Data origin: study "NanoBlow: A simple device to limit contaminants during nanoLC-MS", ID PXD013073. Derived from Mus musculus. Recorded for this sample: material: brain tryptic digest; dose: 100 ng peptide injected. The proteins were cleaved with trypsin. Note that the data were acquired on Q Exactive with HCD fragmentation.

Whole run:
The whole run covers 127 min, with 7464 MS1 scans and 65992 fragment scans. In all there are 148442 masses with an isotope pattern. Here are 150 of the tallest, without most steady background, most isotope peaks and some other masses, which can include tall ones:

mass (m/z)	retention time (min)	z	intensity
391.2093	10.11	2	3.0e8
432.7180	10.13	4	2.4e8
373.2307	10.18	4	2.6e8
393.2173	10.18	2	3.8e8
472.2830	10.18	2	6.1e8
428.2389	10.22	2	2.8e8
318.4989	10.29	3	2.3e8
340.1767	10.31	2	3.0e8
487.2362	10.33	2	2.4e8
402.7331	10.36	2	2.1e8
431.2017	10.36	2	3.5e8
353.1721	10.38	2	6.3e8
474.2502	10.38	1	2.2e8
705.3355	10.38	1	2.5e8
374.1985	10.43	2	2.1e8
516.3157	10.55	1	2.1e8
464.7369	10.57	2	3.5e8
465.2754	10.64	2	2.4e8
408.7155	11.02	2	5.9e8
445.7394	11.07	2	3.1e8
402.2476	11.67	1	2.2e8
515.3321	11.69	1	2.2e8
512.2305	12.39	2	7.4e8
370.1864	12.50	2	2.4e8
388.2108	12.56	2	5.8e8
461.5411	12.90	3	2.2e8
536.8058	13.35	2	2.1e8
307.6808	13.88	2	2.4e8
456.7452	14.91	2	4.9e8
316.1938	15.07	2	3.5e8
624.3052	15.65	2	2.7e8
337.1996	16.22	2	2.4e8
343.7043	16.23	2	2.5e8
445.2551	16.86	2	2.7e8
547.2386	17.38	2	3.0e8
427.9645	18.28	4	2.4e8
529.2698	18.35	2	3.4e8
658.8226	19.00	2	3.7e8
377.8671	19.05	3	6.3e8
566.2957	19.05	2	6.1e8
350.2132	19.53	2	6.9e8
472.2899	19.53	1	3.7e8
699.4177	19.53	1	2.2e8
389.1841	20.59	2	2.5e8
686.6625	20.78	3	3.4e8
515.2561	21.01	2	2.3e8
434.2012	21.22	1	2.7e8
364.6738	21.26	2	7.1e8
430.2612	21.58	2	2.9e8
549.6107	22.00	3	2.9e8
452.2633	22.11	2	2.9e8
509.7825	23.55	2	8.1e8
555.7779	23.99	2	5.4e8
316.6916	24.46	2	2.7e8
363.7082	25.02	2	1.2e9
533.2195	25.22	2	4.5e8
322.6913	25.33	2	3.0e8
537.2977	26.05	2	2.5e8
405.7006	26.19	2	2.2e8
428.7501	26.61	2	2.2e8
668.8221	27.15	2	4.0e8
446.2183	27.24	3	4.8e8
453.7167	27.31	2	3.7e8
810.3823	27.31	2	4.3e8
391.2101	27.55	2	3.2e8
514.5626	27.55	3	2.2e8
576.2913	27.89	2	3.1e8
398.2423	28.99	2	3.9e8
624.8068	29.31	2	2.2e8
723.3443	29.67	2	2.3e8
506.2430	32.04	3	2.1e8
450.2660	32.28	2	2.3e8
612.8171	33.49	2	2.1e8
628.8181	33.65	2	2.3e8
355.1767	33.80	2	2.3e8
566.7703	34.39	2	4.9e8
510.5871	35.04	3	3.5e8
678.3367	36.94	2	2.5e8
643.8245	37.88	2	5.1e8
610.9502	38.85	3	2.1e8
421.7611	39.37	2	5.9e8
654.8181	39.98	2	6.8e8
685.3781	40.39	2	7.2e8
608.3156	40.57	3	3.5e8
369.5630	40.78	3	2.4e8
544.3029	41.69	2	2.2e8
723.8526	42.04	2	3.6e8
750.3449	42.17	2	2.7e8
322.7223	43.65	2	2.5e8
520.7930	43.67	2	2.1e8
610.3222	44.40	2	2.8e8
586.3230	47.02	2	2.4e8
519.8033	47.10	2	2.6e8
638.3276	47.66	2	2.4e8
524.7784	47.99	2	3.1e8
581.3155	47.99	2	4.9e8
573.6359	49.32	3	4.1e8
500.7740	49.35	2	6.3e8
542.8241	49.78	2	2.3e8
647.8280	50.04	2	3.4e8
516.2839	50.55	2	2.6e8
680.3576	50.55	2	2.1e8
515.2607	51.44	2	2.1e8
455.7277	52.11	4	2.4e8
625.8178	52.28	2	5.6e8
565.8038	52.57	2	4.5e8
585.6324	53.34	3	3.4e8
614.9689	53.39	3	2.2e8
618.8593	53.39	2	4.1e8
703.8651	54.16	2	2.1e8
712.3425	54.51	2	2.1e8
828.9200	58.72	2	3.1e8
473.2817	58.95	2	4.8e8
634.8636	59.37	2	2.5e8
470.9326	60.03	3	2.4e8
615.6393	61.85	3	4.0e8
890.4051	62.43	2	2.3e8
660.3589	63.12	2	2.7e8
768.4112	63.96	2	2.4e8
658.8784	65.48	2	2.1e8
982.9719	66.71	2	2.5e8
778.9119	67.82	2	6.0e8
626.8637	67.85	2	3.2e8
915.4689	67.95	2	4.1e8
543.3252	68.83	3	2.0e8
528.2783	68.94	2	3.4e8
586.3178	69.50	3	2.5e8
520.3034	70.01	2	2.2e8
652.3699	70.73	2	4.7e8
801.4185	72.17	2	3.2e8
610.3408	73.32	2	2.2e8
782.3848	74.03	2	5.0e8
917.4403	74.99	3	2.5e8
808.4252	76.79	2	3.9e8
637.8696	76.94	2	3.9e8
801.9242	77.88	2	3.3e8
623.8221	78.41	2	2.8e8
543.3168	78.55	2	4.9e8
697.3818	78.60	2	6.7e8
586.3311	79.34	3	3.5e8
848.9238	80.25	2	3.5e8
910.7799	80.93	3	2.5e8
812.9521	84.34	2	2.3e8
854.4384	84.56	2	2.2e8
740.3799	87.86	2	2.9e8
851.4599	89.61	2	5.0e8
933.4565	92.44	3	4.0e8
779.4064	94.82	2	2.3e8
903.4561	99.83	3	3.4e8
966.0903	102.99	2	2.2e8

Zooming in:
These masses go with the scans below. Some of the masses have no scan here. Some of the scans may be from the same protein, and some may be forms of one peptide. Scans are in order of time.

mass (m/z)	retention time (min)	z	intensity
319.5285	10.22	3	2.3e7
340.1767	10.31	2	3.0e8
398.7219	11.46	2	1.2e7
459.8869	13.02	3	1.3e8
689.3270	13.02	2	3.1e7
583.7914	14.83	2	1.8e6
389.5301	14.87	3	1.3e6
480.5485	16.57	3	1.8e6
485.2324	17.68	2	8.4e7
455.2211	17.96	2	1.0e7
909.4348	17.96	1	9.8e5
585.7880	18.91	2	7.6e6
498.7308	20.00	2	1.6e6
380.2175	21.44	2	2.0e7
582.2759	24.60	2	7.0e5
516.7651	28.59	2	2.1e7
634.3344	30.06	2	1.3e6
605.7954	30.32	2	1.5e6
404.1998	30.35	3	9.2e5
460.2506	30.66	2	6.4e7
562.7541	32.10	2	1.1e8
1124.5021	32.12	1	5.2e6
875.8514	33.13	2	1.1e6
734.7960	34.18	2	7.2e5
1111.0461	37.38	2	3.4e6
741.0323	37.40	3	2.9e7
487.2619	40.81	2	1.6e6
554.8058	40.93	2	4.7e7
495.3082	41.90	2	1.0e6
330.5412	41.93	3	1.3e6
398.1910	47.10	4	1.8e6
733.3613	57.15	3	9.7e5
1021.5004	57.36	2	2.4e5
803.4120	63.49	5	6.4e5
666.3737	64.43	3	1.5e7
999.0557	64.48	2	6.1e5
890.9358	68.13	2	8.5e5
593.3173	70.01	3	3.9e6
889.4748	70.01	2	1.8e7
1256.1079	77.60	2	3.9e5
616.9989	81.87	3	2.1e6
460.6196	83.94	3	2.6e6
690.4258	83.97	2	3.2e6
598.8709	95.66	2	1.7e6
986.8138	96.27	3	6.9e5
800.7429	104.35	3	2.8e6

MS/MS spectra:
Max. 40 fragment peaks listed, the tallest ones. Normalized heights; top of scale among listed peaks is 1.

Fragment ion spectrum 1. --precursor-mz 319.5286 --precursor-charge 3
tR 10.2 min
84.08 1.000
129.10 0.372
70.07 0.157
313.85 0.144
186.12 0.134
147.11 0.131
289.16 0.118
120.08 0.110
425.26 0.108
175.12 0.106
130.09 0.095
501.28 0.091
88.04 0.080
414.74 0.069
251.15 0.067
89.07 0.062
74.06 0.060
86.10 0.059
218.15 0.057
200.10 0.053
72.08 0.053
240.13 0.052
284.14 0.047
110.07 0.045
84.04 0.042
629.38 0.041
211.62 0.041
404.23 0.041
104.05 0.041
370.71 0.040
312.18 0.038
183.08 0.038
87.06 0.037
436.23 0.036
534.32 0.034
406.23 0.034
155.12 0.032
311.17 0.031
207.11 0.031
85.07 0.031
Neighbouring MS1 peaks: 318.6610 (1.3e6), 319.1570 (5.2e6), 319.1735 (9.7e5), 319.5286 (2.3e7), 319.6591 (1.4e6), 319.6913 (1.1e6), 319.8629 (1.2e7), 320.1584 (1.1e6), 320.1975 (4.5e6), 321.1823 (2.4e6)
Proposed peptide: KAQKPWAK
Estimated confidence: confident
Close rivals: none found
From: Protein kinase C and casein kinase substrate in neurons protein 1 (Pacsin1, Q61644) (or a close relative)
Marked peaks: 70.07 is P immonium; 74.06 is y1²⁺; 84.04 is Q-NH3 immonium; 84.08 is K-NH3 immonium; 129.10 is y1-H2O; 130.09 is y1-NH3; 147.11 is y1; 218.15 is y2; 251.15 is y4²⁺; 311.17 is b3-NH3; 313.85 is precursor-NH3³⁺; 370.71 is y6-NH3²⁺; 404.23 is y3; 406.23 is y7-NH3²⁺; 414.74 is y7²⁺; 501.28 is y4; 629.38 is y5

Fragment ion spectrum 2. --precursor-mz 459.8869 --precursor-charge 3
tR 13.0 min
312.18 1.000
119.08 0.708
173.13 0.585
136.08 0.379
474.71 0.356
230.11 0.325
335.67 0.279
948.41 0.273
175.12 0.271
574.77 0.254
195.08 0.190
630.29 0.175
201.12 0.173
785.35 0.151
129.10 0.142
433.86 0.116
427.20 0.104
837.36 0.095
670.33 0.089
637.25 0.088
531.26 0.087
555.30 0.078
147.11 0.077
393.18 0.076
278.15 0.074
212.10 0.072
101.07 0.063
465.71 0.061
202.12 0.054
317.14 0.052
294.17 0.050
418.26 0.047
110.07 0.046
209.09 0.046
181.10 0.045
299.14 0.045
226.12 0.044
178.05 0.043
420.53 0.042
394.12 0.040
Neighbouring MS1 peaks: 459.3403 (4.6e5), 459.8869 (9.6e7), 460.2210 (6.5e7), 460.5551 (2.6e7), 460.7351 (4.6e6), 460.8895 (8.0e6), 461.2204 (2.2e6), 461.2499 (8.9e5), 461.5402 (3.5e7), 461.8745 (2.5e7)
Proposed peptide: TQSIYDDKN(deam)HR
Estimated confidence: confident
Close rivals: none found
From: Excitatory amino acid transporter 2 (Slc1a2, P43006)
Marked peaks: 101.07 is Q immonium; 110.07 is H immonium; 136.08 is Y immonium; 173.13 is internal SI-CO; 175.12 is y1; 201.12 is internal SI; 202.12 is a2; 212.10 is b2-H2O; 230.11 is b2; 278.15 is y4²⁺; 294.17 is y2-H2O; 299.14 is b3-H2O; 312.18 is y2; 317.14 is b3; 335.67 is y5²⁺; 393.18 is y6²⁺; 394.12 is internal YDD; 427.20 is y3; 465.71 is y7-H2O²⁺; 474.71 is y7²⁺; 531.26 is y8²⁺; 555.30 is y4; 574.77 is y9²⁺; 630.29 is y10-NH3²⁺; 670.33 is y5; 785.35 is y6; 948.41 is y7

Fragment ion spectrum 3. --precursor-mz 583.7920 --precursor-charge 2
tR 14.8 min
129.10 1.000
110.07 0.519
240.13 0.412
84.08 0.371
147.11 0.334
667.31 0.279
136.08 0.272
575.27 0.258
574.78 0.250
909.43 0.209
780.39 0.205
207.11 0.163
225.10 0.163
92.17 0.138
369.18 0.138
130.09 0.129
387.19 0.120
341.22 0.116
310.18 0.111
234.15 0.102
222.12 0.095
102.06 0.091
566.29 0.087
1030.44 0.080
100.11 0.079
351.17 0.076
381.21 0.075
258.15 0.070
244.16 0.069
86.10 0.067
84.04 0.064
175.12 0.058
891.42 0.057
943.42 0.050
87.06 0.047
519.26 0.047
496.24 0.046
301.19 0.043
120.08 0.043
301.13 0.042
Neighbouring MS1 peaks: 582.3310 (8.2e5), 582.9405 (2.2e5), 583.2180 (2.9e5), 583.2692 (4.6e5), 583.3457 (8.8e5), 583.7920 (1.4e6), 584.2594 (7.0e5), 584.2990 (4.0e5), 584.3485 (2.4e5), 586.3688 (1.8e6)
Proposed peptide: EKELGNDAYK
Estimated confidence: confident
Close rivals: none found
From: Stress-induced-phosphoprotein 1 (Stip1, Q60864)
Marked peaks: 84.04 is E-H2O immonium; 84.08 is K-NH3 immonium; 86.10 is L/I immonium; 87.06 is N immonium; 102.06 is a1; 129.10 is y1-H2O; 130.09 is y1-NH3; 136.08 is Y immonium; 147.11 is y1; 240.13 is b2-H2O; 258.15 is b2; 310.18 is y2; 369.18 is b3-H2O; 381.21 is y3; 387.19 is b3; 496.24 is y4; 519.26 is y9²⁺; 574.78 is precursor-H2O²⁺; 575.27 is precursor-NH3²⁺; 667.31 is y6; 780.39 is y7; 891.42 is y8-H2O; 909.43 is y8

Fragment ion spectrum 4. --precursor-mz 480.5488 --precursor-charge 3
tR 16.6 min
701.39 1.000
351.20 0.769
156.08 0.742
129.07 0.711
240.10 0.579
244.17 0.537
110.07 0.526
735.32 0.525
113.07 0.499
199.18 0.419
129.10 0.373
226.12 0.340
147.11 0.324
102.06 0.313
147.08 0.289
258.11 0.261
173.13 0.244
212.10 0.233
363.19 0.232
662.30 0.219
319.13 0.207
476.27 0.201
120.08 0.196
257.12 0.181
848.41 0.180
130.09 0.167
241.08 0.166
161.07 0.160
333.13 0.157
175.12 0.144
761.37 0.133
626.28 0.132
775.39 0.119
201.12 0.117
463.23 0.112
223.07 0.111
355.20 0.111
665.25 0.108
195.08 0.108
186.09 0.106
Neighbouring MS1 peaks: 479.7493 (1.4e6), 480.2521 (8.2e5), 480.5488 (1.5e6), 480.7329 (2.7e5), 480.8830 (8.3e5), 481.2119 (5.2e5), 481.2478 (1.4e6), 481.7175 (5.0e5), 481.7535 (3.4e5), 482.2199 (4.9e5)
Proposed peptide: (cam)-MHDSHLSSDEPK
Estimated confidence: unlikely
Close rivals: none found
From: Excitatory amino acid transporter 2 (Slc1a2, P43006), if the peptide is right
Marked peaks: 102.06 is E immonium; 110.07 is H immonium; 129.10 is y1-H2O; 130.09 is y1-NH3; 147.11 is y1; 161.07 is a1; 244.17 is y2; 333.13 is b5²⁺; 355.20 is y3-H2O; 626.28 is y11²⁺; 662.30 is y6; 665.25 is b5; 775.39 is y7

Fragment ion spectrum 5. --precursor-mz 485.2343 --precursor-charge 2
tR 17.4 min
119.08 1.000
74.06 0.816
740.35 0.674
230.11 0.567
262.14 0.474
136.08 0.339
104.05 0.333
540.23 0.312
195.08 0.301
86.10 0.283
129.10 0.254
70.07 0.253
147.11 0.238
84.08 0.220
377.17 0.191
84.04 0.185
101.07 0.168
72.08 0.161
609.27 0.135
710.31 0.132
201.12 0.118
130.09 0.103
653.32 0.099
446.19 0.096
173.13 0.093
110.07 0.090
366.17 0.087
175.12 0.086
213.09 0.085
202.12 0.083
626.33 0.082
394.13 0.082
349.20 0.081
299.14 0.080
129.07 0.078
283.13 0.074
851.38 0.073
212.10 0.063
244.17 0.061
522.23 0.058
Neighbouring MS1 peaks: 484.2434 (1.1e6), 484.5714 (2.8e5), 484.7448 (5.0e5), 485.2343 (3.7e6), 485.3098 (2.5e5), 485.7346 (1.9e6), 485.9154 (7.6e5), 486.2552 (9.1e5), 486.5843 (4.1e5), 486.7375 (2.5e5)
Against scan 2, the neutral mass is about 408.18 Da lighter. The peaks in common include that scan's b2. Moved by the same mass: that scan's y4 to 147.11 (y1 here), y5 to 262.14 (y2 here), y6 to 377.17 (y3 here), y7 to 540.23 (y4 here).
Proposed peptide: TQSIYDDK
Estimated confidence: confident
Close rivals: none found
From: Excitatory amino acid transporter 2 (Slc1a2, P43006)
Marked peaks: 74.06 is a1; 84.04 is Q-NH3 immonium; 84.08 is K-NH3 immonium; 86.10 is L/I immonium; 101.07 is Q immonium; 129.10 is y1-H2O; 130.09 is y1-NH3; 136.08 is Y immonium; 147.11 is y1; 173.13 is internal SI-CO; 201.12 is internal SI; 202.12 is a2; 212.10 is b2-H2O; 213.09 is b2-NH3; 230.11 is b2; 262.14 is y2; 299.14 is b3-H2O; 377.17 is y3; 394.13 is internal YDD; 540.23 is y4; 653.32 is y5; 740.35 is y6; 851.38 is y7-NH3

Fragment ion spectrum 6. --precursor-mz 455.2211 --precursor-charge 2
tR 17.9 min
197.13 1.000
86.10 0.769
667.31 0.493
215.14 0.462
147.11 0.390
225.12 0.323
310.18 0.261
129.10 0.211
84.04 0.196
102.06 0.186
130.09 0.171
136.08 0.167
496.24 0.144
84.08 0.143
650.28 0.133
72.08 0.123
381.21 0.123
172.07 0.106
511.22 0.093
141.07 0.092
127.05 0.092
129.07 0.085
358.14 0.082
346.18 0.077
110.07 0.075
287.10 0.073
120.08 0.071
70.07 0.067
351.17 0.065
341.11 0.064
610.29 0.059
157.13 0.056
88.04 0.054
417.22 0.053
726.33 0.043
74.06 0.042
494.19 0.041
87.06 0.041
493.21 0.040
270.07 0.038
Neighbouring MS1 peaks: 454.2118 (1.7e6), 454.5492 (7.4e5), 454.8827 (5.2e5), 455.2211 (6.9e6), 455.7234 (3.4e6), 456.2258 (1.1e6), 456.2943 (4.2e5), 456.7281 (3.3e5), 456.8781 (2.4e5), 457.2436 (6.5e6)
Against scan 3, the neutral mass is about 257.14 Da lighter. Shared peaks include that scan's y1, y2, y3, y4 and y6.
Proposed peptide: ELGNDAYK
Estimated confidence: confident
Close rivals: none found
From: Stress-induced-phosphoprotein 1 (Stip1, Q60864)
Marked peaks: 84.04 is E-H2O immonium; 84.08 is K-NH3 immonium; 86.10 is L/I immonium; 87.06 is N immonium; 88.04 is D immonium; 102.06 is a1; 129.10 is y1-H2O; 130.09 is y1-NH3; 136.08 is Y immonium; 147.11 is y1; 172.07 is internal GN; 215.14 is a2; 225.12 is b2-H2O; 287.10 is internal GND; 310.18 is y2; 358.14 is internal GNDA; 381.21 is y3; 496.24 is y4; 511.22 is b5-H2O; 610.29 is y5; 650.28 is y6-NH3; 667.31 is y6

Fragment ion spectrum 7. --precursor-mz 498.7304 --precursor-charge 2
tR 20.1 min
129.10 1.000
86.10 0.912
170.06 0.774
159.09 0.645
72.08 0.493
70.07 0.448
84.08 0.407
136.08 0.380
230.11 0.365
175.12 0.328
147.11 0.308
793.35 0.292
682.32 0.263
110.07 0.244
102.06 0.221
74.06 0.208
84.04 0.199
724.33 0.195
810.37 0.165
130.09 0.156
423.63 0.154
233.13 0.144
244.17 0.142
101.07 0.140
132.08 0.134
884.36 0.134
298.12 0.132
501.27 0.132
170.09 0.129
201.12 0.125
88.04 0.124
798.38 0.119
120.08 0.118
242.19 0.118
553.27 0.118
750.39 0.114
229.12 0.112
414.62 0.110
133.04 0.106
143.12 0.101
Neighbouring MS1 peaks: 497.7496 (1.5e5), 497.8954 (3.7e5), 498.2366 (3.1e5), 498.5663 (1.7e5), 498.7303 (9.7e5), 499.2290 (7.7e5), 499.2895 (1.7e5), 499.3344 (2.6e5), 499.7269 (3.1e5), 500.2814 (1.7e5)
Proposed peptide: WQEYQSR
Estimated confidence: confident
Close rivals: none found
From: Microtubule-actin cross-linking factor 1, isoforms 1/2/3/4 (Macf1, Q9QXZ0)
Marked peaks: 84.04 is E-H2O immonium; 101.07 is Q immonium; 102.06 is E immonium; 136.08 is Y immonium; 159.09 is W immonium; 175.12 is y1; 298.12 is b2-NH3; 553.27 is y4; 682.32 is y5; 793.35 is y6-NH3; 810.37 is y6

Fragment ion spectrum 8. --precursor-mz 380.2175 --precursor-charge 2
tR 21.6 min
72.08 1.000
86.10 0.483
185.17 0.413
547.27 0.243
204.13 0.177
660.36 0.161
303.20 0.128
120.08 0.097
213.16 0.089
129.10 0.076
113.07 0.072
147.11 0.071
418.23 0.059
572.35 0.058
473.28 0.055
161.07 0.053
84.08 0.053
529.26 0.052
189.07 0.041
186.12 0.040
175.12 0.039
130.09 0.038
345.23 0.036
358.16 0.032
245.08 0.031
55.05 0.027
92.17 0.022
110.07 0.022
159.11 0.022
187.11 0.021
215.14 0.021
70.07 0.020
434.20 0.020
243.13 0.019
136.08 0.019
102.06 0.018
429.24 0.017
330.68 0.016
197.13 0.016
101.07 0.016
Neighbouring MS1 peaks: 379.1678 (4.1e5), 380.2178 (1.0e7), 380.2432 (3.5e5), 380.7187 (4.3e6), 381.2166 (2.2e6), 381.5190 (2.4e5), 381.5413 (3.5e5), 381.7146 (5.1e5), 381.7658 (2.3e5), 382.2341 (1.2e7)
Proposed peptide: VLEDVGK
Estimated confidence: confident
Close rivals: none found
From: Protein kinase C and casein kinase substrate in neurons protein 1 (Pacsin1, Q61644)
Marked peaks: 72.08 is V immonium; 84.08 is K-NH3 immonium; 86.10 is L/I immonium; 102.06 is E immonium; 129.10 is y1-H2O; 130.09 is y1-NH3; 147.11 is y1; 185.17 is a2; 186.12 is y2-H2O; 187.11 is y2-NH3; 204.13 is y2; 213.16 is b2; 215.14 is internal LE-CO; 243.13 is internal LE; 245.08 is internal ED; 303.20 is y3; 330.68 is y6²⁺; 358.16 is internal LED; 418.23 is y4; 529.26 is y5-H2O; 547.27 is y5; 660.36 is y6

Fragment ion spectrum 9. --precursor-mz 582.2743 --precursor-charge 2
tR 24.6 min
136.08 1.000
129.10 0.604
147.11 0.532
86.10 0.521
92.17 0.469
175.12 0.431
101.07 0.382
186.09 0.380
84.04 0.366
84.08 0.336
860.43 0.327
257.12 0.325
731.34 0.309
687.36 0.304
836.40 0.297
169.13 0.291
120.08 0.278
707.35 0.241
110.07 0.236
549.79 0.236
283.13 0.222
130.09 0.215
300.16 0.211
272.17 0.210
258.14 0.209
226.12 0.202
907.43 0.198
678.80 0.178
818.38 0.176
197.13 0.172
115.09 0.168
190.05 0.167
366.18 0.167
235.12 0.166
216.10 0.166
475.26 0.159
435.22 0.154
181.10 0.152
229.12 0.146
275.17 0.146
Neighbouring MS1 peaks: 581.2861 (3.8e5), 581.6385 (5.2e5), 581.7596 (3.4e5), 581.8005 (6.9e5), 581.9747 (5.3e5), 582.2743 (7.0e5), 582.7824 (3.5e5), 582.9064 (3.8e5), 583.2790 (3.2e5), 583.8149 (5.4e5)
Proposed peptide: ANAAETMSAAAR
Estimated confidence: probable
Close rivals: none found
From: Gamma-aminobutyric acid receptor subunit alpha-4 (Gabra4, Q9D6F4)
Marked peaks: 84.04 is E-H2O immonium; 175.12 is y1; 186.09 is b2; 257.12 is b3; 475.26 is y5; 707.35 is y7; 818.38 is y8-H2O; 836.40 is y8; 907.43 is y9

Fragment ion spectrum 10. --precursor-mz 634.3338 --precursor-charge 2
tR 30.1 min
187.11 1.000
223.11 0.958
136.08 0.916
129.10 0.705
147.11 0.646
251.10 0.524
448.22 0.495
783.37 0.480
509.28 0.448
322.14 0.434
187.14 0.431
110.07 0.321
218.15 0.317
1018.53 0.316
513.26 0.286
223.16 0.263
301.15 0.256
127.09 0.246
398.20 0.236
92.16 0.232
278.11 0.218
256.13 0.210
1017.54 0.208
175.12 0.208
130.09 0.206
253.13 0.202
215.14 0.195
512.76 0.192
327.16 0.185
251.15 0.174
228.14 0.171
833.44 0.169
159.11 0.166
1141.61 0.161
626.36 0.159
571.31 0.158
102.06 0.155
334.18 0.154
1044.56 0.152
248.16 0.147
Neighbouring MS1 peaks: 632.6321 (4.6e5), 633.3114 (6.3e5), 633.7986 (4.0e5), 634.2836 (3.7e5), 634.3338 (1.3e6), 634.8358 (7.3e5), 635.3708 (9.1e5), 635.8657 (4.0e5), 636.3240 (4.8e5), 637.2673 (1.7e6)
Proposed peptide: SYALDKDVASAK
Estimated confidence: probable
Close rivals: none found
From: Leucine-rich PPR motif-containing protein, mitochondrial (Lrpprc, Q6PB66)
Marked peaks: 129.10 is y1-H2O; 130.09 is y1-NH3; 136.08 is Y immonium; 147.11 is y1; 218.15 is y2; 223.11 is a2; 251.10 is b2; 322.14 is b3; 509.28 is y10²⁺; 833.44 is y8

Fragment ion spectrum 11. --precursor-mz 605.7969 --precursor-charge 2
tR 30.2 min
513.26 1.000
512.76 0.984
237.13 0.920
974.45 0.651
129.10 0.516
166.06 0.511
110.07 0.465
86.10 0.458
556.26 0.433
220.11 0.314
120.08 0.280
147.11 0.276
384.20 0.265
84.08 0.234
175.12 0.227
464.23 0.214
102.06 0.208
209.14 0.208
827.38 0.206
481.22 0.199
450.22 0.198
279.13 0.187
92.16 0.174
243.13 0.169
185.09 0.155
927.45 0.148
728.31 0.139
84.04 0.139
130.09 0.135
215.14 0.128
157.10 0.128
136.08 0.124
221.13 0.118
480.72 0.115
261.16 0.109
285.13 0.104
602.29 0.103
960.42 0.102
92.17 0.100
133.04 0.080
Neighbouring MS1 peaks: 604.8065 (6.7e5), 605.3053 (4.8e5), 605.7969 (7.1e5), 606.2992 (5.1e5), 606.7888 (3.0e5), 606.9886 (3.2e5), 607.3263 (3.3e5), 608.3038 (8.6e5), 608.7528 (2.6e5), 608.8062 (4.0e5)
Proposed peptide: VHFVYDSSEK
Estimated confidence: confident
Close rivals: none found
From: Lysosome-associated membrane glycoprotein 5 (Lamp5, Q9D387)
Marked peaks: 84.04 is E-H2O immonium; 84.08 is K-NH3 immonium; 102.06 is E immonium; 110.07 is H immonium; 120.08 is F immonium; 129.10 is y1-H2O; 130.09 is y1-NH3; 136.08 is Y immonium; 147.11 is y1; 209.14 is a2; 237.13 is b2; 384.20 is b3; 450.22 is y4; 556.26 is y9²⁺; 728.31 is y6; 827.38 is y7; 974.45 is y8

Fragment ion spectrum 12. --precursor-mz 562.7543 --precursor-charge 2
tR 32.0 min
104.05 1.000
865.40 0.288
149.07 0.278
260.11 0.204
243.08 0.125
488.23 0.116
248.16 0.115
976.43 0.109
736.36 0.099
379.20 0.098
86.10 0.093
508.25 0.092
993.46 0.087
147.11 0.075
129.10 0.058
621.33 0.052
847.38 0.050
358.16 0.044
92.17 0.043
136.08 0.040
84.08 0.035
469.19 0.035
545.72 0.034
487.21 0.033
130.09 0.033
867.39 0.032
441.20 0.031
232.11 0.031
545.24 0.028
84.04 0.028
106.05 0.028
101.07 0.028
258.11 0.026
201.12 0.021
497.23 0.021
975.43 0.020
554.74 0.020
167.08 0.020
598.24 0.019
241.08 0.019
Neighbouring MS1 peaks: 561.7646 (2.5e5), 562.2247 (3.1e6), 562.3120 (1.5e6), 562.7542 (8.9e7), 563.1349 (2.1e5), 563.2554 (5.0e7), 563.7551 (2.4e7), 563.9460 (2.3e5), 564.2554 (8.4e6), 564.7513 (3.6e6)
Proposed peptide: MQEDIEMTK
Estimated confidence: confident
Close rivals: none found
From: Excitatory amino acid transporter 2 (Slc1a2, P43006)
Marked peaks: 84.04 is E-H2O immonium; 84.08 is K-NH3 immonium; 86.10 is L/I immonium; 101.07 is Q immonium; 104.05 is M immonium; 129.10 is y1-H2O; 130.09 is y1-NH3; 147.11 is y1; 232.11 is a2; 243.08 is b2-NH3; 248.16 is y2; 258.11 is internal QE; 260.11 is b2; 358.16 is internal EDI; 379.20 is y3; 487.21 is internal EDIE; 488.23 is y8-H2O²⁺; 497.23 is y8²⁺; 508.25 is y4; 621.33 is y5; 736.36 is y6; 865.40 is y7; 976.43 is y8-NH3; 993.46 is y8

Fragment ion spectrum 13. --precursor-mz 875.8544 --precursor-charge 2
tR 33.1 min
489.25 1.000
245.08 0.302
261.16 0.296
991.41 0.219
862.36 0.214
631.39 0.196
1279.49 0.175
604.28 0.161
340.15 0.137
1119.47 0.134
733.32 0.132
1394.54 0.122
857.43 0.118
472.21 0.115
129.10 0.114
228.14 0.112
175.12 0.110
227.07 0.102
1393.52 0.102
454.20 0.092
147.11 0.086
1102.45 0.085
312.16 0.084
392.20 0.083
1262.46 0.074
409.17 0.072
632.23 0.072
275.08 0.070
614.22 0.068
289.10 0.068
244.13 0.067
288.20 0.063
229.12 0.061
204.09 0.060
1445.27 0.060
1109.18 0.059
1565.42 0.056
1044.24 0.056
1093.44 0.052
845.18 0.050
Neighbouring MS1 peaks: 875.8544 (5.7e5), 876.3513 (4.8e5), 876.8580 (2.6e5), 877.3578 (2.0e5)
Proposed peptide: EDLNC(cam)QEEEDPMNK
Estimated confidence: confident
Close rivals: none found
From: Eukaryotic translation initiation factor 3 subunit G (Eif3g, Q9Z1D1)
Marked peaks: 129.10 is y1-H2O; 147.11 is y1; 227.07 is b2-H2O; 228.14 is internal LN; 229.12 is internal DL; 244.13 is y2-NH3; 245.08 is b2; 261.16 is y2; 275.08 is internal NC(cam); 289.10 is internal C(cam)Q; 340.15 is b3-H2O; 392.20 is y3; 454.20 is b4-H2O; 472.21 is b4; 489.25 is y4; 604.28 is y5; 614.22 is b5-H2O; 632.23 is b5; 733.32 is y6; 862.36 is y7; 991.41 is y8; 1102.45 is y9-NH3; 1119.47 is y9; 1262.46 is b10; 1279.49 is y10

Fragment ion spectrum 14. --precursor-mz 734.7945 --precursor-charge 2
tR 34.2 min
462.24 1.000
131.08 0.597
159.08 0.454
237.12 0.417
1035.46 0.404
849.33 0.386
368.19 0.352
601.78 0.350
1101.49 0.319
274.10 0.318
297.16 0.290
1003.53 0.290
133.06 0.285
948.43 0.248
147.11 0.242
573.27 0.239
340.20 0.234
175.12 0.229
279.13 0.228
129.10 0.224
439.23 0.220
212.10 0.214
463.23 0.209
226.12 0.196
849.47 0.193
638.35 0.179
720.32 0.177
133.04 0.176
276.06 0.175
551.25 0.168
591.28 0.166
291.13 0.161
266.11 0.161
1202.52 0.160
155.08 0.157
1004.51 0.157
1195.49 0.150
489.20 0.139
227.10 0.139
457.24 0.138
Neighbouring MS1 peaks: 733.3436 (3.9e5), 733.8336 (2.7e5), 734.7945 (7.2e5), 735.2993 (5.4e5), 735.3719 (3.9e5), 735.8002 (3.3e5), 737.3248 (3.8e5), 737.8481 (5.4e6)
Proposed peptide: SADC(cam)SVEEEPW(diox)K
Estimated confidence: probable
Close rivals: none found
From: Excitatory amino acid transporter 2 (Slc1a2, P43006)
Marked peaks: 129.10 is y1-H2O; 131.08 is a2; 133.04 is C(cam) immonium; 147.11 is y1; 159.08 is b2; 274.10 is b3; 462.24 is y3; 573.27 is y4-H2O; 591.28 is y4; 720.32 is y5; 948.43 is y7; 1035.46 is y8; 1195.49 is y9

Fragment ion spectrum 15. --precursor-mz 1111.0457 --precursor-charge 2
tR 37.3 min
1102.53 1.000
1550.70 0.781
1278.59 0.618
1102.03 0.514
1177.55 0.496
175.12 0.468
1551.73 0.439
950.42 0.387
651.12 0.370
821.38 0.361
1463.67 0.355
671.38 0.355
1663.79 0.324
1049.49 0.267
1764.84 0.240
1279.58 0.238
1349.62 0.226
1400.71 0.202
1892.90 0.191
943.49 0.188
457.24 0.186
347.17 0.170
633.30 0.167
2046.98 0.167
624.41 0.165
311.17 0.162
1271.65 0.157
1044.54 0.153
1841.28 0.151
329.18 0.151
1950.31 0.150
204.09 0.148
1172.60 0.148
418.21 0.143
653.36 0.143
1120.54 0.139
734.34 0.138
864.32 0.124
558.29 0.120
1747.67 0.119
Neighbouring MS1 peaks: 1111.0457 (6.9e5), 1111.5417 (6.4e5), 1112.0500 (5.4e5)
Proposed peptide: KAEGATLSNATGAVESTSQAGDR
Estimated confidence: confident
Close rivals: none found
From: Protein kinase C and casein kinase substrate in neurons protein 1 (Pacsin1, Q61644)
Marked peaks: 175.12 is y1; 311.17 is b3-H2O; 329.18 is b3; 347.17 is y3; 418.21 is y4; 457.24 is b5; 558.29 is b6; 633.30 is y6; 653.36 is b7-H2O; 671.38 is b7; 734.34 is y7; 821.38 is y8; 943.49 is b10; 950.42 is y9; 1044.54 is b11; 1049.49 is y10; 1102.03 is precursor-H2O²⁺; 1102.53 is precursor-NH3²⁺; 1120.54 is y11; 1172.60 is b13; 1177.55 is y12; 1271.65 is b14; 1278.59 is y13; 1349.62 is y14; 1400.71 is b15; 1463.67 is y15; 1550.70 is y16; 1663.79 is y17; 1764.84 is y18; 1892.90 is y20; 2046.98 is b22

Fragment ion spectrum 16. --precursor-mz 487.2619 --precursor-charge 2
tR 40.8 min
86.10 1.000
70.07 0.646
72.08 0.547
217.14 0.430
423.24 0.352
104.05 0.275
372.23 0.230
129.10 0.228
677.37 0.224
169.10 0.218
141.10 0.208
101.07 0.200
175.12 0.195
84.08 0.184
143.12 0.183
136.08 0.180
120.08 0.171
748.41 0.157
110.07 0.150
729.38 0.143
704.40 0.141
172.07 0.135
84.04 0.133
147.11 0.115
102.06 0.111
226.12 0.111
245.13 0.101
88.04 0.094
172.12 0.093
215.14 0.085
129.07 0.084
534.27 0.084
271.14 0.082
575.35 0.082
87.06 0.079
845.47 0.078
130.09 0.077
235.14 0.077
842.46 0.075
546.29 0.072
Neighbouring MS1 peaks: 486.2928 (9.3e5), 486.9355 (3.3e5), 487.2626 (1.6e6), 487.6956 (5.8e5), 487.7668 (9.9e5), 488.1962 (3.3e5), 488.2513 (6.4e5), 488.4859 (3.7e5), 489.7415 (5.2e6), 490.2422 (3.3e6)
Proposed peptide: GAPAFQLNR
Estimated confidence: likely
Close rivals: MLEIDPQK, unlikely
More than one peptide fits the precursor and some of the fragments.
From: PILR alpha-associated neural protein (Pianp, Q6P1B3), if the peptide is right
Marked peaks under the best match: 70.07 is P immonium; 84.04 is Q-NH3 immonium; 86.10 is L/I immonium; 87.06 is N immonium; 101.07 is a2; 120.08 is F immonium; 129.07 is b2; 141.10 is internal AP-CO; 169.10 is internal AP; 175.12 is y1; 226.12 is b3; 423.24 is y7²⁺; 677.37 is y5; 748.41 is y6; 845.47 is y7

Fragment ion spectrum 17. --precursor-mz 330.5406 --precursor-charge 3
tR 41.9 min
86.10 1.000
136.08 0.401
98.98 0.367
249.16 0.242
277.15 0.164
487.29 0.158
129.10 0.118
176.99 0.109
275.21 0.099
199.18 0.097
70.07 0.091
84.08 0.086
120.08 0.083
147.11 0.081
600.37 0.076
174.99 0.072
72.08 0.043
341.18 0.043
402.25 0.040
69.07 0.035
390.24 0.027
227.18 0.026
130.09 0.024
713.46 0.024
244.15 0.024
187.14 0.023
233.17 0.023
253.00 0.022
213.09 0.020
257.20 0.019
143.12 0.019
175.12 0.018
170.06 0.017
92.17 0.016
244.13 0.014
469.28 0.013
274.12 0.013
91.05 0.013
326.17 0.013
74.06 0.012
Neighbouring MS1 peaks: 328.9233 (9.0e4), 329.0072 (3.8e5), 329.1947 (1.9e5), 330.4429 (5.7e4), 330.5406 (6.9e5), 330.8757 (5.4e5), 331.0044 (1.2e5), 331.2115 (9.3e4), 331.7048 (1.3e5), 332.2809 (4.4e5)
Proposed peptide: IYLLPDKK
Estimated confidence: confident
Close rivals: none found
From: Synaptotagmin-7 (Syt7, A0A498WGM0)
Marked peaks: 70.07 is P immonium; 74.06 is y1²⁺; 84.08 is K-NH3 immonium; 86.10 is L/I immonium; 129.10 is y1-H2O; 130.09 is y1-NH3; 136.08 is Y immonium; 147.11 is y1; 199.18 is internal LL-CO; 213.09 is internal PD; 227.18 is internal LL; 244.13 is internal DK; 244.15 is y4²⁺; 249.16 is a2; 257.20 is y2-H2O; 275.21 is y2; 277.15 is b2; 326.17 is internal LPD; 341.18 is internal PDK; 390.24 is b3; 469.28 is y4-H2O; 487.29 is y4; 600.37 is b5; 713.46 is y6

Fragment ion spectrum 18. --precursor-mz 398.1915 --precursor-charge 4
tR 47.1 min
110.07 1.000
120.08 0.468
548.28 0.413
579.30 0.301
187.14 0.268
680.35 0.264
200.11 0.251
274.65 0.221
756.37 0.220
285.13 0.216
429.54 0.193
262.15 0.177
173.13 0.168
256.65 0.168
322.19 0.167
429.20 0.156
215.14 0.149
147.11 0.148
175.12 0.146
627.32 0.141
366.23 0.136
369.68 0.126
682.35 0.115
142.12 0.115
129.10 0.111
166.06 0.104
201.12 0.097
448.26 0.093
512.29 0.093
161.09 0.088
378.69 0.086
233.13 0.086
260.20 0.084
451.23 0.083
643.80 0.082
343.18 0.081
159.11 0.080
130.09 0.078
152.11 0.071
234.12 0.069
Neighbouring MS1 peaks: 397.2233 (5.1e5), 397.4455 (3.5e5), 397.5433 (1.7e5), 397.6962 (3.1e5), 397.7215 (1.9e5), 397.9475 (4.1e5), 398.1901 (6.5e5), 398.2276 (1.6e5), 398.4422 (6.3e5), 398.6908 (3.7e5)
Proposed peptide: TFHFDSVEDIHSR
Estimated confidence: confident
Close rivals: none found
From: Leukocyte elastase inhibitor A (Serpinb1a, Q9D154)
Marked peaks: 110.07 is H immonium; 120.08 is F immonium; 175.12 is y1; 200.11 is y3²⁺; 256.65 is y4²⁺; 262.15 is y2; 285.13 is internal FH; 369.68 is y6-H2O²⁺; 378.69 is y6²⁺; 512.29 is y4; 627.32 is y5; 756.37 is y6

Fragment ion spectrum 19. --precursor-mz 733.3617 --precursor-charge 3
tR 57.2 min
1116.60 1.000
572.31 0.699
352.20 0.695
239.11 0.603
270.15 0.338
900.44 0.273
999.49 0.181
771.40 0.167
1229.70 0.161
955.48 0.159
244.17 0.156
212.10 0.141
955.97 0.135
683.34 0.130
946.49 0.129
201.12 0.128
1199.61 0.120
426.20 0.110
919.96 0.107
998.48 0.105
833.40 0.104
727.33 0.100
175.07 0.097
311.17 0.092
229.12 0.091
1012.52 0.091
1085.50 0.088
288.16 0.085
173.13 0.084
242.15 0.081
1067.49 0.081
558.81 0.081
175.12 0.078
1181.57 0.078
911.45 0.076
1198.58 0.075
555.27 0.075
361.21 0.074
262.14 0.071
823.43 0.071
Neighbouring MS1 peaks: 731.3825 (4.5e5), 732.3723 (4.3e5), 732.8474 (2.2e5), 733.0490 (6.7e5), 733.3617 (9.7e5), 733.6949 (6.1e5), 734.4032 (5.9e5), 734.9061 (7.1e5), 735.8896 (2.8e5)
Proposed peptide: SSLATMAHAQSLVEAQPNVDK via the M+1 peak
Estimated confidence: probable
Close rivals: none found
From: 2-oxoglutarate dehydrogenase complex component E1 (Ogdh, Q60597)
Marked peaks: 173.13 is internal SL-CO; 175.07 is b2; 201.12 is internal SL; 212.10 is internal PN; 229.12 is internal VE; 262.14 is y2; 270.15 is b3-H2O; 288.16 is b3; 311.17 is internal PNV; 361.21 is y3; 426.20 is internal EAQP; 555.27 is y5-NH3; 572.31 is y5; 683.34 is y6-NH3; 771.40 is y7; 900.44 is y8; 911.45 is y17-NH3²⁺; 919.96 is y17²⁺; 955.48 is y18²⁺; 998.48 is b10; 1067.49 is b11-H2O; 1085.50 is b11; 1181.57 is b12-NH3

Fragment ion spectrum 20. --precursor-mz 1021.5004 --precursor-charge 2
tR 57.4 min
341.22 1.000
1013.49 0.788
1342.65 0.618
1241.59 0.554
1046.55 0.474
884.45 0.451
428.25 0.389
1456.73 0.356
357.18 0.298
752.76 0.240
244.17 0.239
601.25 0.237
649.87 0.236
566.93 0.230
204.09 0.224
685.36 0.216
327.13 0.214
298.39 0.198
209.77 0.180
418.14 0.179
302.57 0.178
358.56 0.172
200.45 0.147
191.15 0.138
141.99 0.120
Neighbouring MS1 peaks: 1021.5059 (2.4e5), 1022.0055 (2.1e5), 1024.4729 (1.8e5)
Proposed peptide: LNETELTDLEAQQESPPK
Estimated confidence: confident
Close rivals: none found
From: Zinc transporter ZIP10 (Slc39a10, Q6P5F6)
Marked peaks: 244.17 is y2; 341.22 is y3; 357.18 is b3; 428.25 is y4; 884.45 is y8; 1013.49 is y9; 1241.59 is y11; 1342.65 is y12

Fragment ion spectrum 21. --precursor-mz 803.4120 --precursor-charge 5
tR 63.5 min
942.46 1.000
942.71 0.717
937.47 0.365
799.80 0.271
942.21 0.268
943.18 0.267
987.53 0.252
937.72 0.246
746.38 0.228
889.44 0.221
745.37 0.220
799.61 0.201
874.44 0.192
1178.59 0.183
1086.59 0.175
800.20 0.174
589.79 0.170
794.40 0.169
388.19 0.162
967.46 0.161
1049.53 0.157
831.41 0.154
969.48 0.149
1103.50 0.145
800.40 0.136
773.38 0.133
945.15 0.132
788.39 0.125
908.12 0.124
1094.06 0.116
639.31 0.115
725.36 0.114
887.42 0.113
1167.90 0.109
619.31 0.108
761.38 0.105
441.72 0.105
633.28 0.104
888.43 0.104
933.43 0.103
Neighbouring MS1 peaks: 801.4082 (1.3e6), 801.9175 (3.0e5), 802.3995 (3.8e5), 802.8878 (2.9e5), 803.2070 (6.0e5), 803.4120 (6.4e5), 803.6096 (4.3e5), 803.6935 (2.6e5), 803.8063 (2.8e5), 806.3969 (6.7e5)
Proposed peptide: no peptide assigned

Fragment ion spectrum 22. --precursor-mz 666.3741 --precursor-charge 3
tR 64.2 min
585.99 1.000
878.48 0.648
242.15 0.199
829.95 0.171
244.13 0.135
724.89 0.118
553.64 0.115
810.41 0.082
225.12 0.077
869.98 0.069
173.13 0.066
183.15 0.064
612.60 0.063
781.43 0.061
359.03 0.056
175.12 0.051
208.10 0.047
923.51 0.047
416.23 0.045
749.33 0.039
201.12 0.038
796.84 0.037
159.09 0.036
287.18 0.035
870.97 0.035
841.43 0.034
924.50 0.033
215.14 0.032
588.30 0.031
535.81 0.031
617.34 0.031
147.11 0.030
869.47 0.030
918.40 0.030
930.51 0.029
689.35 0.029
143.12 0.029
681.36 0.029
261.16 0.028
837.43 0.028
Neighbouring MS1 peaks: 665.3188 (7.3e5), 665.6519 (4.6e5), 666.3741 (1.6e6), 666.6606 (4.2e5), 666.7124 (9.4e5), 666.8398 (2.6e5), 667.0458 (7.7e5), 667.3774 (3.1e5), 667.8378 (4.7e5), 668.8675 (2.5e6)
Proposed peptide: LQPPLSQYSVQALRPGSR
Estimated confidence: confident
Close rivals: none found
From: Tenascin-R (Tnr, Q8BYI9)
Marked peaks: 173.13 is internal LS-CO; 175.12 is y1; 201.12 is internal LS; 225.12 is b2-NH3; 242.15 is b2; 416.23 is y4; 535.81 is y10²⁺; 553.64 is y15³⁺; 585.99 is y16³⁺; 617.34 is y11²⁺; 724.89 is y13²⁺; 781.43 is y14²⁺; 829.95 is y15²⁺; 869.47 is y16-H2O²⁺; 878.48 is y16²⁺

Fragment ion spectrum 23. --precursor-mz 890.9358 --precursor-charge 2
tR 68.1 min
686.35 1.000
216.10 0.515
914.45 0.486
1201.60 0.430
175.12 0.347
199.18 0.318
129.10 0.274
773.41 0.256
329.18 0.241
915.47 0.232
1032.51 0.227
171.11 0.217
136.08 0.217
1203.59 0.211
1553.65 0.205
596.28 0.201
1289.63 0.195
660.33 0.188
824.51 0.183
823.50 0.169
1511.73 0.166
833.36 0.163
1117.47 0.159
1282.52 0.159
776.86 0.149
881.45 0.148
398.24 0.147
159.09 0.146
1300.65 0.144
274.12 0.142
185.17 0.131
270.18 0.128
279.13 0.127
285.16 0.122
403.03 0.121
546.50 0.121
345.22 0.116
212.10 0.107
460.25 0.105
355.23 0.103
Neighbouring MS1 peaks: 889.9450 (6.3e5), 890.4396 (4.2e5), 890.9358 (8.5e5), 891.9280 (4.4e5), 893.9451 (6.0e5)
Proposed peptide: SQLYQEC(cam)VLAEVEGR
Estimated confidence: confident
Close rivals: none found
From: Regulator of G-protein signaling 12 (Rgs12, Q8CGE9)
Marked peaks: 136.08 is Y immonium; 175.12 is y1; 216.10 is b2; 329.18 is b3; 460.25 is y4; 660.33 is y6; 773.41 is y7; 1032.51 is y9; 1289.63 is y11

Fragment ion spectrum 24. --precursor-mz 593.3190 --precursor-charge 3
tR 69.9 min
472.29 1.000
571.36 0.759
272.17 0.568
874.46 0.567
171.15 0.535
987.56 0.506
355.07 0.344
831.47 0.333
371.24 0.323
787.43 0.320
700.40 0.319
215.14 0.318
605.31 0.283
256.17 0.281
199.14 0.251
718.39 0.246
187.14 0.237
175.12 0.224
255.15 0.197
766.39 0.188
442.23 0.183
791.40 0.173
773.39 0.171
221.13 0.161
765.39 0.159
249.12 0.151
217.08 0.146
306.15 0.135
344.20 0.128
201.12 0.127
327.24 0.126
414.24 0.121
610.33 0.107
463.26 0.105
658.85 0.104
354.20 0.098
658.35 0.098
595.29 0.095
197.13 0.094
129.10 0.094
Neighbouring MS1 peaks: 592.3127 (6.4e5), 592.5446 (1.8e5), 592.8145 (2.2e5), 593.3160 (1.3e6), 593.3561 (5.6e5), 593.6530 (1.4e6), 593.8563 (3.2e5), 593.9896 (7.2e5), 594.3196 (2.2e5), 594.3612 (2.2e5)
Proposed peptide: ITFTPSSGISSEVTVPR
Estimated confidence: confident
Close rivals: none found
From: Tenascin-R (Tnr, Q8BYI9)
Marked peaks: 175.12 is y1; 187.14 is a2; 197.13 is b2-H2O; 201.12 is internal IS; 215.14 is b2; 217.08 is internal SE; 221.13 is internal TF-CO; 249.12 is internal TF; 255.15 is y2-NH3; 272.17 is y2; 344.20 is b3-H2O; 371.24 is y3; 442.23 is internal PSSGI; 463.26 is b4; 472.29 is y4; 571.36 is y5; 658.35 is y13²⁺; 700.40 is y6; 773.39 is b8-H2O; 787.43 is y7; 791.40 is b8; 874.46 is y8

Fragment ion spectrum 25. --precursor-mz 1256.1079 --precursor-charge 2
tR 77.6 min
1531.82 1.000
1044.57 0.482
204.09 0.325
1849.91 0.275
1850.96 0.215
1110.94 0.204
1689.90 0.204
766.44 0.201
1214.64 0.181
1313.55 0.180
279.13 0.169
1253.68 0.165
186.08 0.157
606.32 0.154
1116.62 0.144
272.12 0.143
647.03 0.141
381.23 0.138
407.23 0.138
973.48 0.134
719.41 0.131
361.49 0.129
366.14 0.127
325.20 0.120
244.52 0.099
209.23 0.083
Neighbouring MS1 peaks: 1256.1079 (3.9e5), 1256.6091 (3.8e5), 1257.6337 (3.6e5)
Proposed peptide: GDVMSTAC(cam)GTPGYVAPEVLAQKPY
Estimated confidence: probable
Close rivals: none found
From: Calcium/calmodulin-dependent protein kinase type 1D (Camk1d, Q8BW96)
Marked peaks: 272.12 is b3; 279.13 is y2; 407.23 is y3; 606.32 is y5; 719.41 is y6; 1044.57 is y9; 1531.82 is y14; 1689.90 is y16; 1849.91 is y17

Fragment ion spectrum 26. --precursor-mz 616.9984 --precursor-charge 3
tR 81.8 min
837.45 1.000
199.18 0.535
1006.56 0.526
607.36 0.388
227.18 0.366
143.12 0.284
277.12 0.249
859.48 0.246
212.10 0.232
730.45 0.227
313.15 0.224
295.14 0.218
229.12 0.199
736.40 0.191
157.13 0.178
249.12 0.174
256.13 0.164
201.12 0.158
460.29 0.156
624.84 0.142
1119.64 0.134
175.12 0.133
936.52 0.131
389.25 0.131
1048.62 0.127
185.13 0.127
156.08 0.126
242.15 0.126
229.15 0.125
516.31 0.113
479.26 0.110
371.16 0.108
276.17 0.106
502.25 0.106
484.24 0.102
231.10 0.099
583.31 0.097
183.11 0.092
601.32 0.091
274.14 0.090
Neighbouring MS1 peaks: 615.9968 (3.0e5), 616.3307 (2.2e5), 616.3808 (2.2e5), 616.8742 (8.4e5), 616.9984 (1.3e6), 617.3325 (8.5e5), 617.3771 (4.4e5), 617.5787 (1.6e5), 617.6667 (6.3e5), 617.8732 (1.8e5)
Proposed peptide: LDSSVVPNTVTEFAITR
Estimated confidence: confident
Close rivals: none found
From: Tenascin-R (Tnr, Q8BYI9)
Marked peaks: 175.12 is y1; 201.12 is a2; 229.12 is b2; 256.13 is internal SSV-H2O; 274.14 is internal SSV; 276.17 is y2; 295.14 is internal PNT-H2O; 313.15 is internal PNT; 389.25 is y3; 460.29 is y4; 484.24 is b5-H2O; 502.25 is b5; 583.31 is b6-H2O; 601.32 is b6; 607.36 is y5; 624.84 is y11²⁺; 736.40 is y6; 837.45 is y7; 936.52 is y8

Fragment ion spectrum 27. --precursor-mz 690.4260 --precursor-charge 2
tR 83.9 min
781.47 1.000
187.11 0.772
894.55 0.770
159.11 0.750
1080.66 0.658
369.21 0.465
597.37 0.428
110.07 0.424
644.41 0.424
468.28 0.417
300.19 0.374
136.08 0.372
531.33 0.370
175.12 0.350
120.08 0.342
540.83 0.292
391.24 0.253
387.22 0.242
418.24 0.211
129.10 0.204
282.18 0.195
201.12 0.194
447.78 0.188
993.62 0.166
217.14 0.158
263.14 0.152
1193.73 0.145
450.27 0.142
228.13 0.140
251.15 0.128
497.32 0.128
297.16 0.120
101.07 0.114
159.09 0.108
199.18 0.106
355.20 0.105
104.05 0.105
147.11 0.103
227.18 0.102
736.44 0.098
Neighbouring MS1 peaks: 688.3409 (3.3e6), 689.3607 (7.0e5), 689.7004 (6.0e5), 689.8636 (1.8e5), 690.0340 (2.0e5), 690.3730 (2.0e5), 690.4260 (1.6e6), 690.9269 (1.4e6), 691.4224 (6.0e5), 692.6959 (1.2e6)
Proposed peptide: SVISVIHLITAAR
Estimated confidence: confident
Close rivals: none found
From: CDP-diacylglycerol--inositol 3-phosphatidyltransferase (Cdipt, Q8VDP6)
Marked peaks: 110.07 is H immonium; 159.11 is a2; 175.12 is y1; 187.11 is b2; 199.18 is internal LI-CO; 201.12 is internal IS; 227.18 is internal LI; 251.15 is internal IH; 282.18 is b3-H2O; 300.19 is b3; 369.21 is b4-H2O; 387.22 is b4; 391.24 is y7²⁺; 418.24 is y4; 447.78 is y8²⁺; 468.28 is b5-H2O; 497.32 is y9²⁺; 531.33 is y5; 540.83 is y10²⁺; 597.37 is y11²⁺; 644.41 is y6; 736.44 is b7; 781.47 is y7; 894.55 is y8; 993.62 is y9; 1080.66 is y10; 1193.73 is y11

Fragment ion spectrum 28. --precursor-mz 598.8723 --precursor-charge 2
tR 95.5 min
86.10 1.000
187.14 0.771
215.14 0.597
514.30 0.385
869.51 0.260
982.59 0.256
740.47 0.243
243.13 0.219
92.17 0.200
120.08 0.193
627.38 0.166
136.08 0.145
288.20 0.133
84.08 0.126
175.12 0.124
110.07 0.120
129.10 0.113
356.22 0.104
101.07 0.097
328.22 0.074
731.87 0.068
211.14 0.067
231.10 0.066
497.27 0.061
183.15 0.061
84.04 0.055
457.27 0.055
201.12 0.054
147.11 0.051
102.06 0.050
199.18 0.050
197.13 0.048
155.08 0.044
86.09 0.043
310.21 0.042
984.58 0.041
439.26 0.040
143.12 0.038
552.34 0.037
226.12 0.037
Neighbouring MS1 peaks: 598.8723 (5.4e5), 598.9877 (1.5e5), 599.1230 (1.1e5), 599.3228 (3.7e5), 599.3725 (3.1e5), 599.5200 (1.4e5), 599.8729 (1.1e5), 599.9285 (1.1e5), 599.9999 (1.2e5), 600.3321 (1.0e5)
Proposed peptide: TLLELIPELR
Estimated confidence: confident
Close rivals: none found
From: Leucine-rich PPR motif-containing protein, mitochondrial (Lrpprc, Q6PB66)
Marked peaks: 84.04 is E-H2O immonium; 86.10 is L/I immonium; 102.06 is E immonium; 175.12 is y1; 183.15 is internal IP-CO; 187.14 is a2; 197.13 is b2-H2O; 211.14 is internal IP; 215.14 is b2; 243.13 is internal LE; 288.20 is y2; 310.21 is b3-H2O; 328.22 is b3; 356.22 is internal LLE; 439.26 is b4-H2O; 457.27 is b4; 497.27 is y4-NH3; 514.30 is y4; 552.34 is b5-H2O; 627.38 is y5; 740.47 is y6; 869.51 is y7; 982.59 is y8

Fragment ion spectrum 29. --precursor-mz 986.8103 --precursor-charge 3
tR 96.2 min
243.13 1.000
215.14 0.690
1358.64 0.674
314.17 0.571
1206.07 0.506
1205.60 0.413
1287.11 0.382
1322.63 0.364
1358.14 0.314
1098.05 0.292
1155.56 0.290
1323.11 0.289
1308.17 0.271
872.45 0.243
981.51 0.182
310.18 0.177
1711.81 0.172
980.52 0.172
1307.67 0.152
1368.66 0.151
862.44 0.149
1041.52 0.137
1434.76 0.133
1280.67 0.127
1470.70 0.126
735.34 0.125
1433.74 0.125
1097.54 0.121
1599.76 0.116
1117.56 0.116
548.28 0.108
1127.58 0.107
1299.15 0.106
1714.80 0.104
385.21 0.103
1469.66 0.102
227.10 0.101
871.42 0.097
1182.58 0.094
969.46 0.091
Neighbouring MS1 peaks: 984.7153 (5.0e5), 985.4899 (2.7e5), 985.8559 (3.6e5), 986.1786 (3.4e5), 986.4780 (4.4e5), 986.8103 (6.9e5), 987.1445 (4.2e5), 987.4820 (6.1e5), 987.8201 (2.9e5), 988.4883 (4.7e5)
Proposed peptide: LEAAYTDLQQILESEKDLEEAEEYK via the M+1 peak
Estimated confidence: likely
Close rivals: LEAAYTDLQ(deam)QILESEKDLEEAEEYK, unlikely; LEAAYTDLQQ(deam)ILESEKDLEEAEEYK, unlikely
From: Tubulin-specific chaperone A (Tbca, P48428)
Marked peaks under the best match: 215.14 is a2; 243.13 is b2; 310.18 is y2; 314.17 is b3; 385.21 is b4; 548.28 is b5; 735.34 is y12²⁺; 1097.54 is y18²⁺; 1098.05 is y18²⁺ M+1; 1205.60 is y20²⁺; 1287.11 is y21²⁺; 1322.63 is y22²⁺; 1358.14 is y23²⁺; 1358.64 is y23²⁺ M+1; 1469.66 is y12; 1711.81 is y14

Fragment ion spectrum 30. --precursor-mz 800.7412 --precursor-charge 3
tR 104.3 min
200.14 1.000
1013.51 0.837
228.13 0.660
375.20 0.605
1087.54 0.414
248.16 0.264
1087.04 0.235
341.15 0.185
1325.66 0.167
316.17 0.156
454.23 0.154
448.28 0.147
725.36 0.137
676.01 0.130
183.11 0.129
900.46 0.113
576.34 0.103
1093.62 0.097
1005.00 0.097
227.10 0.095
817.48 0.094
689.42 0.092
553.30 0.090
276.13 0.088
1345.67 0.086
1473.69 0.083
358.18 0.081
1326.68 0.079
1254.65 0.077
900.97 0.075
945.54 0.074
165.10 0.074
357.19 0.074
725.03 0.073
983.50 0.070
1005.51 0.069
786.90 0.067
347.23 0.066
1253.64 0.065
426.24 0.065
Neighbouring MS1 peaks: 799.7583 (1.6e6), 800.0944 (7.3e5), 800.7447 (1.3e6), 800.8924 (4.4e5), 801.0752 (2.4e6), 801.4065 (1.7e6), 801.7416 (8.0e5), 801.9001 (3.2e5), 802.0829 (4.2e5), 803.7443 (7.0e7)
Proposed peptide: unassigned

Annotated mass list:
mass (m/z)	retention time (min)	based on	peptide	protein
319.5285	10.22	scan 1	KAQKPWAK	Pacsin1 (or a close relative)
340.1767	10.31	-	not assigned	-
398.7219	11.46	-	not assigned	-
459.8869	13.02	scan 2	TQSIYDDKN(deam)HR	Slc1a2
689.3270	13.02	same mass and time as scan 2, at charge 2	TQSIYDDKN(deam)HR	Slc1a2
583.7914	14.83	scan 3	EKELGNDAYK	Stip1
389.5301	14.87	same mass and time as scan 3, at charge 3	EKELGNDAYK	Stip1
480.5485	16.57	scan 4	(cam)-MHDSHLSSDEPK (only a guess)	Slc1a2, if the peptide is right
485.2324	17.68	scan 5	TQSIYDDK	Slc1a2
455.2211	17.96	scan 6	ELGNDAYK	Stip1
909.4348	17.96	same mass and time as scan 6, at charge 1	ELGNDAYK	Stip1
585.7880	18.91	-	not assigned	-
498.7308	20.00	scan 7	WQEYQSR	Macf1
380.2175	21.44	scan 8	VLEDVGK	Pacsin1
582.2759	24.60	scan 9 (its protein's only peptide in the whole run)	ANAAETMSAAAR	Gabra4 (rests on one peptide)
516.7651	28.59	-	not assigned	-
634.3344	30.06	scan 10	SYALDKDVASAK	Lrpprc
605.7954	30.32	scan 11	VHFVYDSSEK	Lamp5
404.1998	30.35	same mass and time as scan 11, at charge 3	VHFVYDSSEK	Lamp5
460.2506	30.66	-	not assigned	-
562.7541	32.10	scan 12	MQEDIEMTK	Slc1a2
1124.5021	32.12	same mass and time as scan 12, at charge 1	MQEDIEMTK	Slc1a2
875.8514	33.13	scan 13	EDLNC(cam)QEEEDPMNK	Eif3g
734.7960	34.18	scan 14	SADC(cam)SVEEEPW(diox)K	Slc1a2
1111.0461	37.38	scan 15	KAEGATLSNATGAVESTSQAGDR	Pacsin1
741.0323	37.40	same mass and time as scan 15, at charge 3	KAEGATLSNATGAVESTSQAGDR	Pacsin1
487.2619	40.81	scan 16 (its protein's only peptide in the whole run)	GAPAFQLNR (uncertain)	Pianp, if the peptide is right (rests on one peptide)
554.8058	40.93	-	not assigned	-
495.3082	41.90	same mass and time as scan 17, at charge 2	IYLLPDKK	Syt7
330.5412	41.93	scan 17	IYLLPDKK	Syt7
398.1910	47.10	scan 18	TFHFDSVEDIHSR	Serpinb1a
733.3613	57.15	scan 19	SSLATMAHAQSLVEAQPNVDK via the M+1 peak	Ogdh
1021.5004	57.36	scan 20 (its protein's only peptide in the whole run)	LNETELTDLEAQQESPPK	Slc39a10 (rests on one peptide)
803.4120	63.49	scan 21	not assigned	-
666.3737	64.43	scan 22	LQPPLSQYSVQALRPGSR	Tnr
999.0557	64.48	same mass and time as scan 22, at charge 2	LQPPLSQYSVQALRPGSR	Tnr
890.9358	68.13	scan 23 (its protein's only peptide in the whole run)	SQLYQEC(cam)VLAEVEGR	Rgs12 (rests on one peptide)
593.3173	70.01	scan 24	ITFTPSSGISSEVTVPR	Tnr
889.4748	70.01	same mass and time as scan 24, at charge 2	ITFTPSSGISSEVTVPR	Tnr
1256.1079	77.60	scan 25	GDVMSTAC(cam)GTPGYVAPEVLAQKPY	Camk1d
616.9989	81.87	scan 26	LDSSVVPNTVTEFAITR	Tnr
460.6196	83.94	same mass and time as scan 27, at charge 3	SVISVIHLITAAR	Cdipt
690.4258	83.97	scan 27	SVISVIHLITAAR	Cdipt
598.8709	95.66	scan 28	TLLELIPELR	Lrpprc
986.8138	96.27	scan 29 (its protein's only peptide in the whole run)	LEAAYTDLQQILESEKDLEEAEEYK via the M+1 peak (modification uncertain)	Tbca (rests on one peptide)
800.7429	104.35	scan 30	not assigned	-

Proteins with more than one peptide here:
- Scans 1, 8 and 15: 3 peptides of Protein kinase C and casein kinase substrate in neurons protein 1 (Pacsin1, Q61644). These scans cover residues 138-145, 209-215 and 319-341 of its 441 residues. 1 of the peptides could also come from a close relative.
- Scans 2, 5, 12 and 14: 4 peptides of Excitatory amino acid transporter 2 (Slc1a2, P43006). These scans cover residues 509-528 and 558-569 of its 572 residues. Scan 4 may belong here too.
- Scans 3 and 6: 2 peptides of Stress-induced-phosphoprotein 1 (Stip1, Q60864). These scans cover residues 228-237 of its 543 residues.
- Scans 10 and 28: 2 peptides of Leucine-rich PPR motif-containing protein, mitochondrial (Lrpprc, Q6PB66). These scans cover residues 1304-1313 and 1325-1336 of its 1392 residues.
- Scans 22, 24 and 26: 3 peptides of Tenascin-R (Tnr, Q8BYI9). These scans cover residues 552-569, 718-734 and 906-922 of its 1358 residues.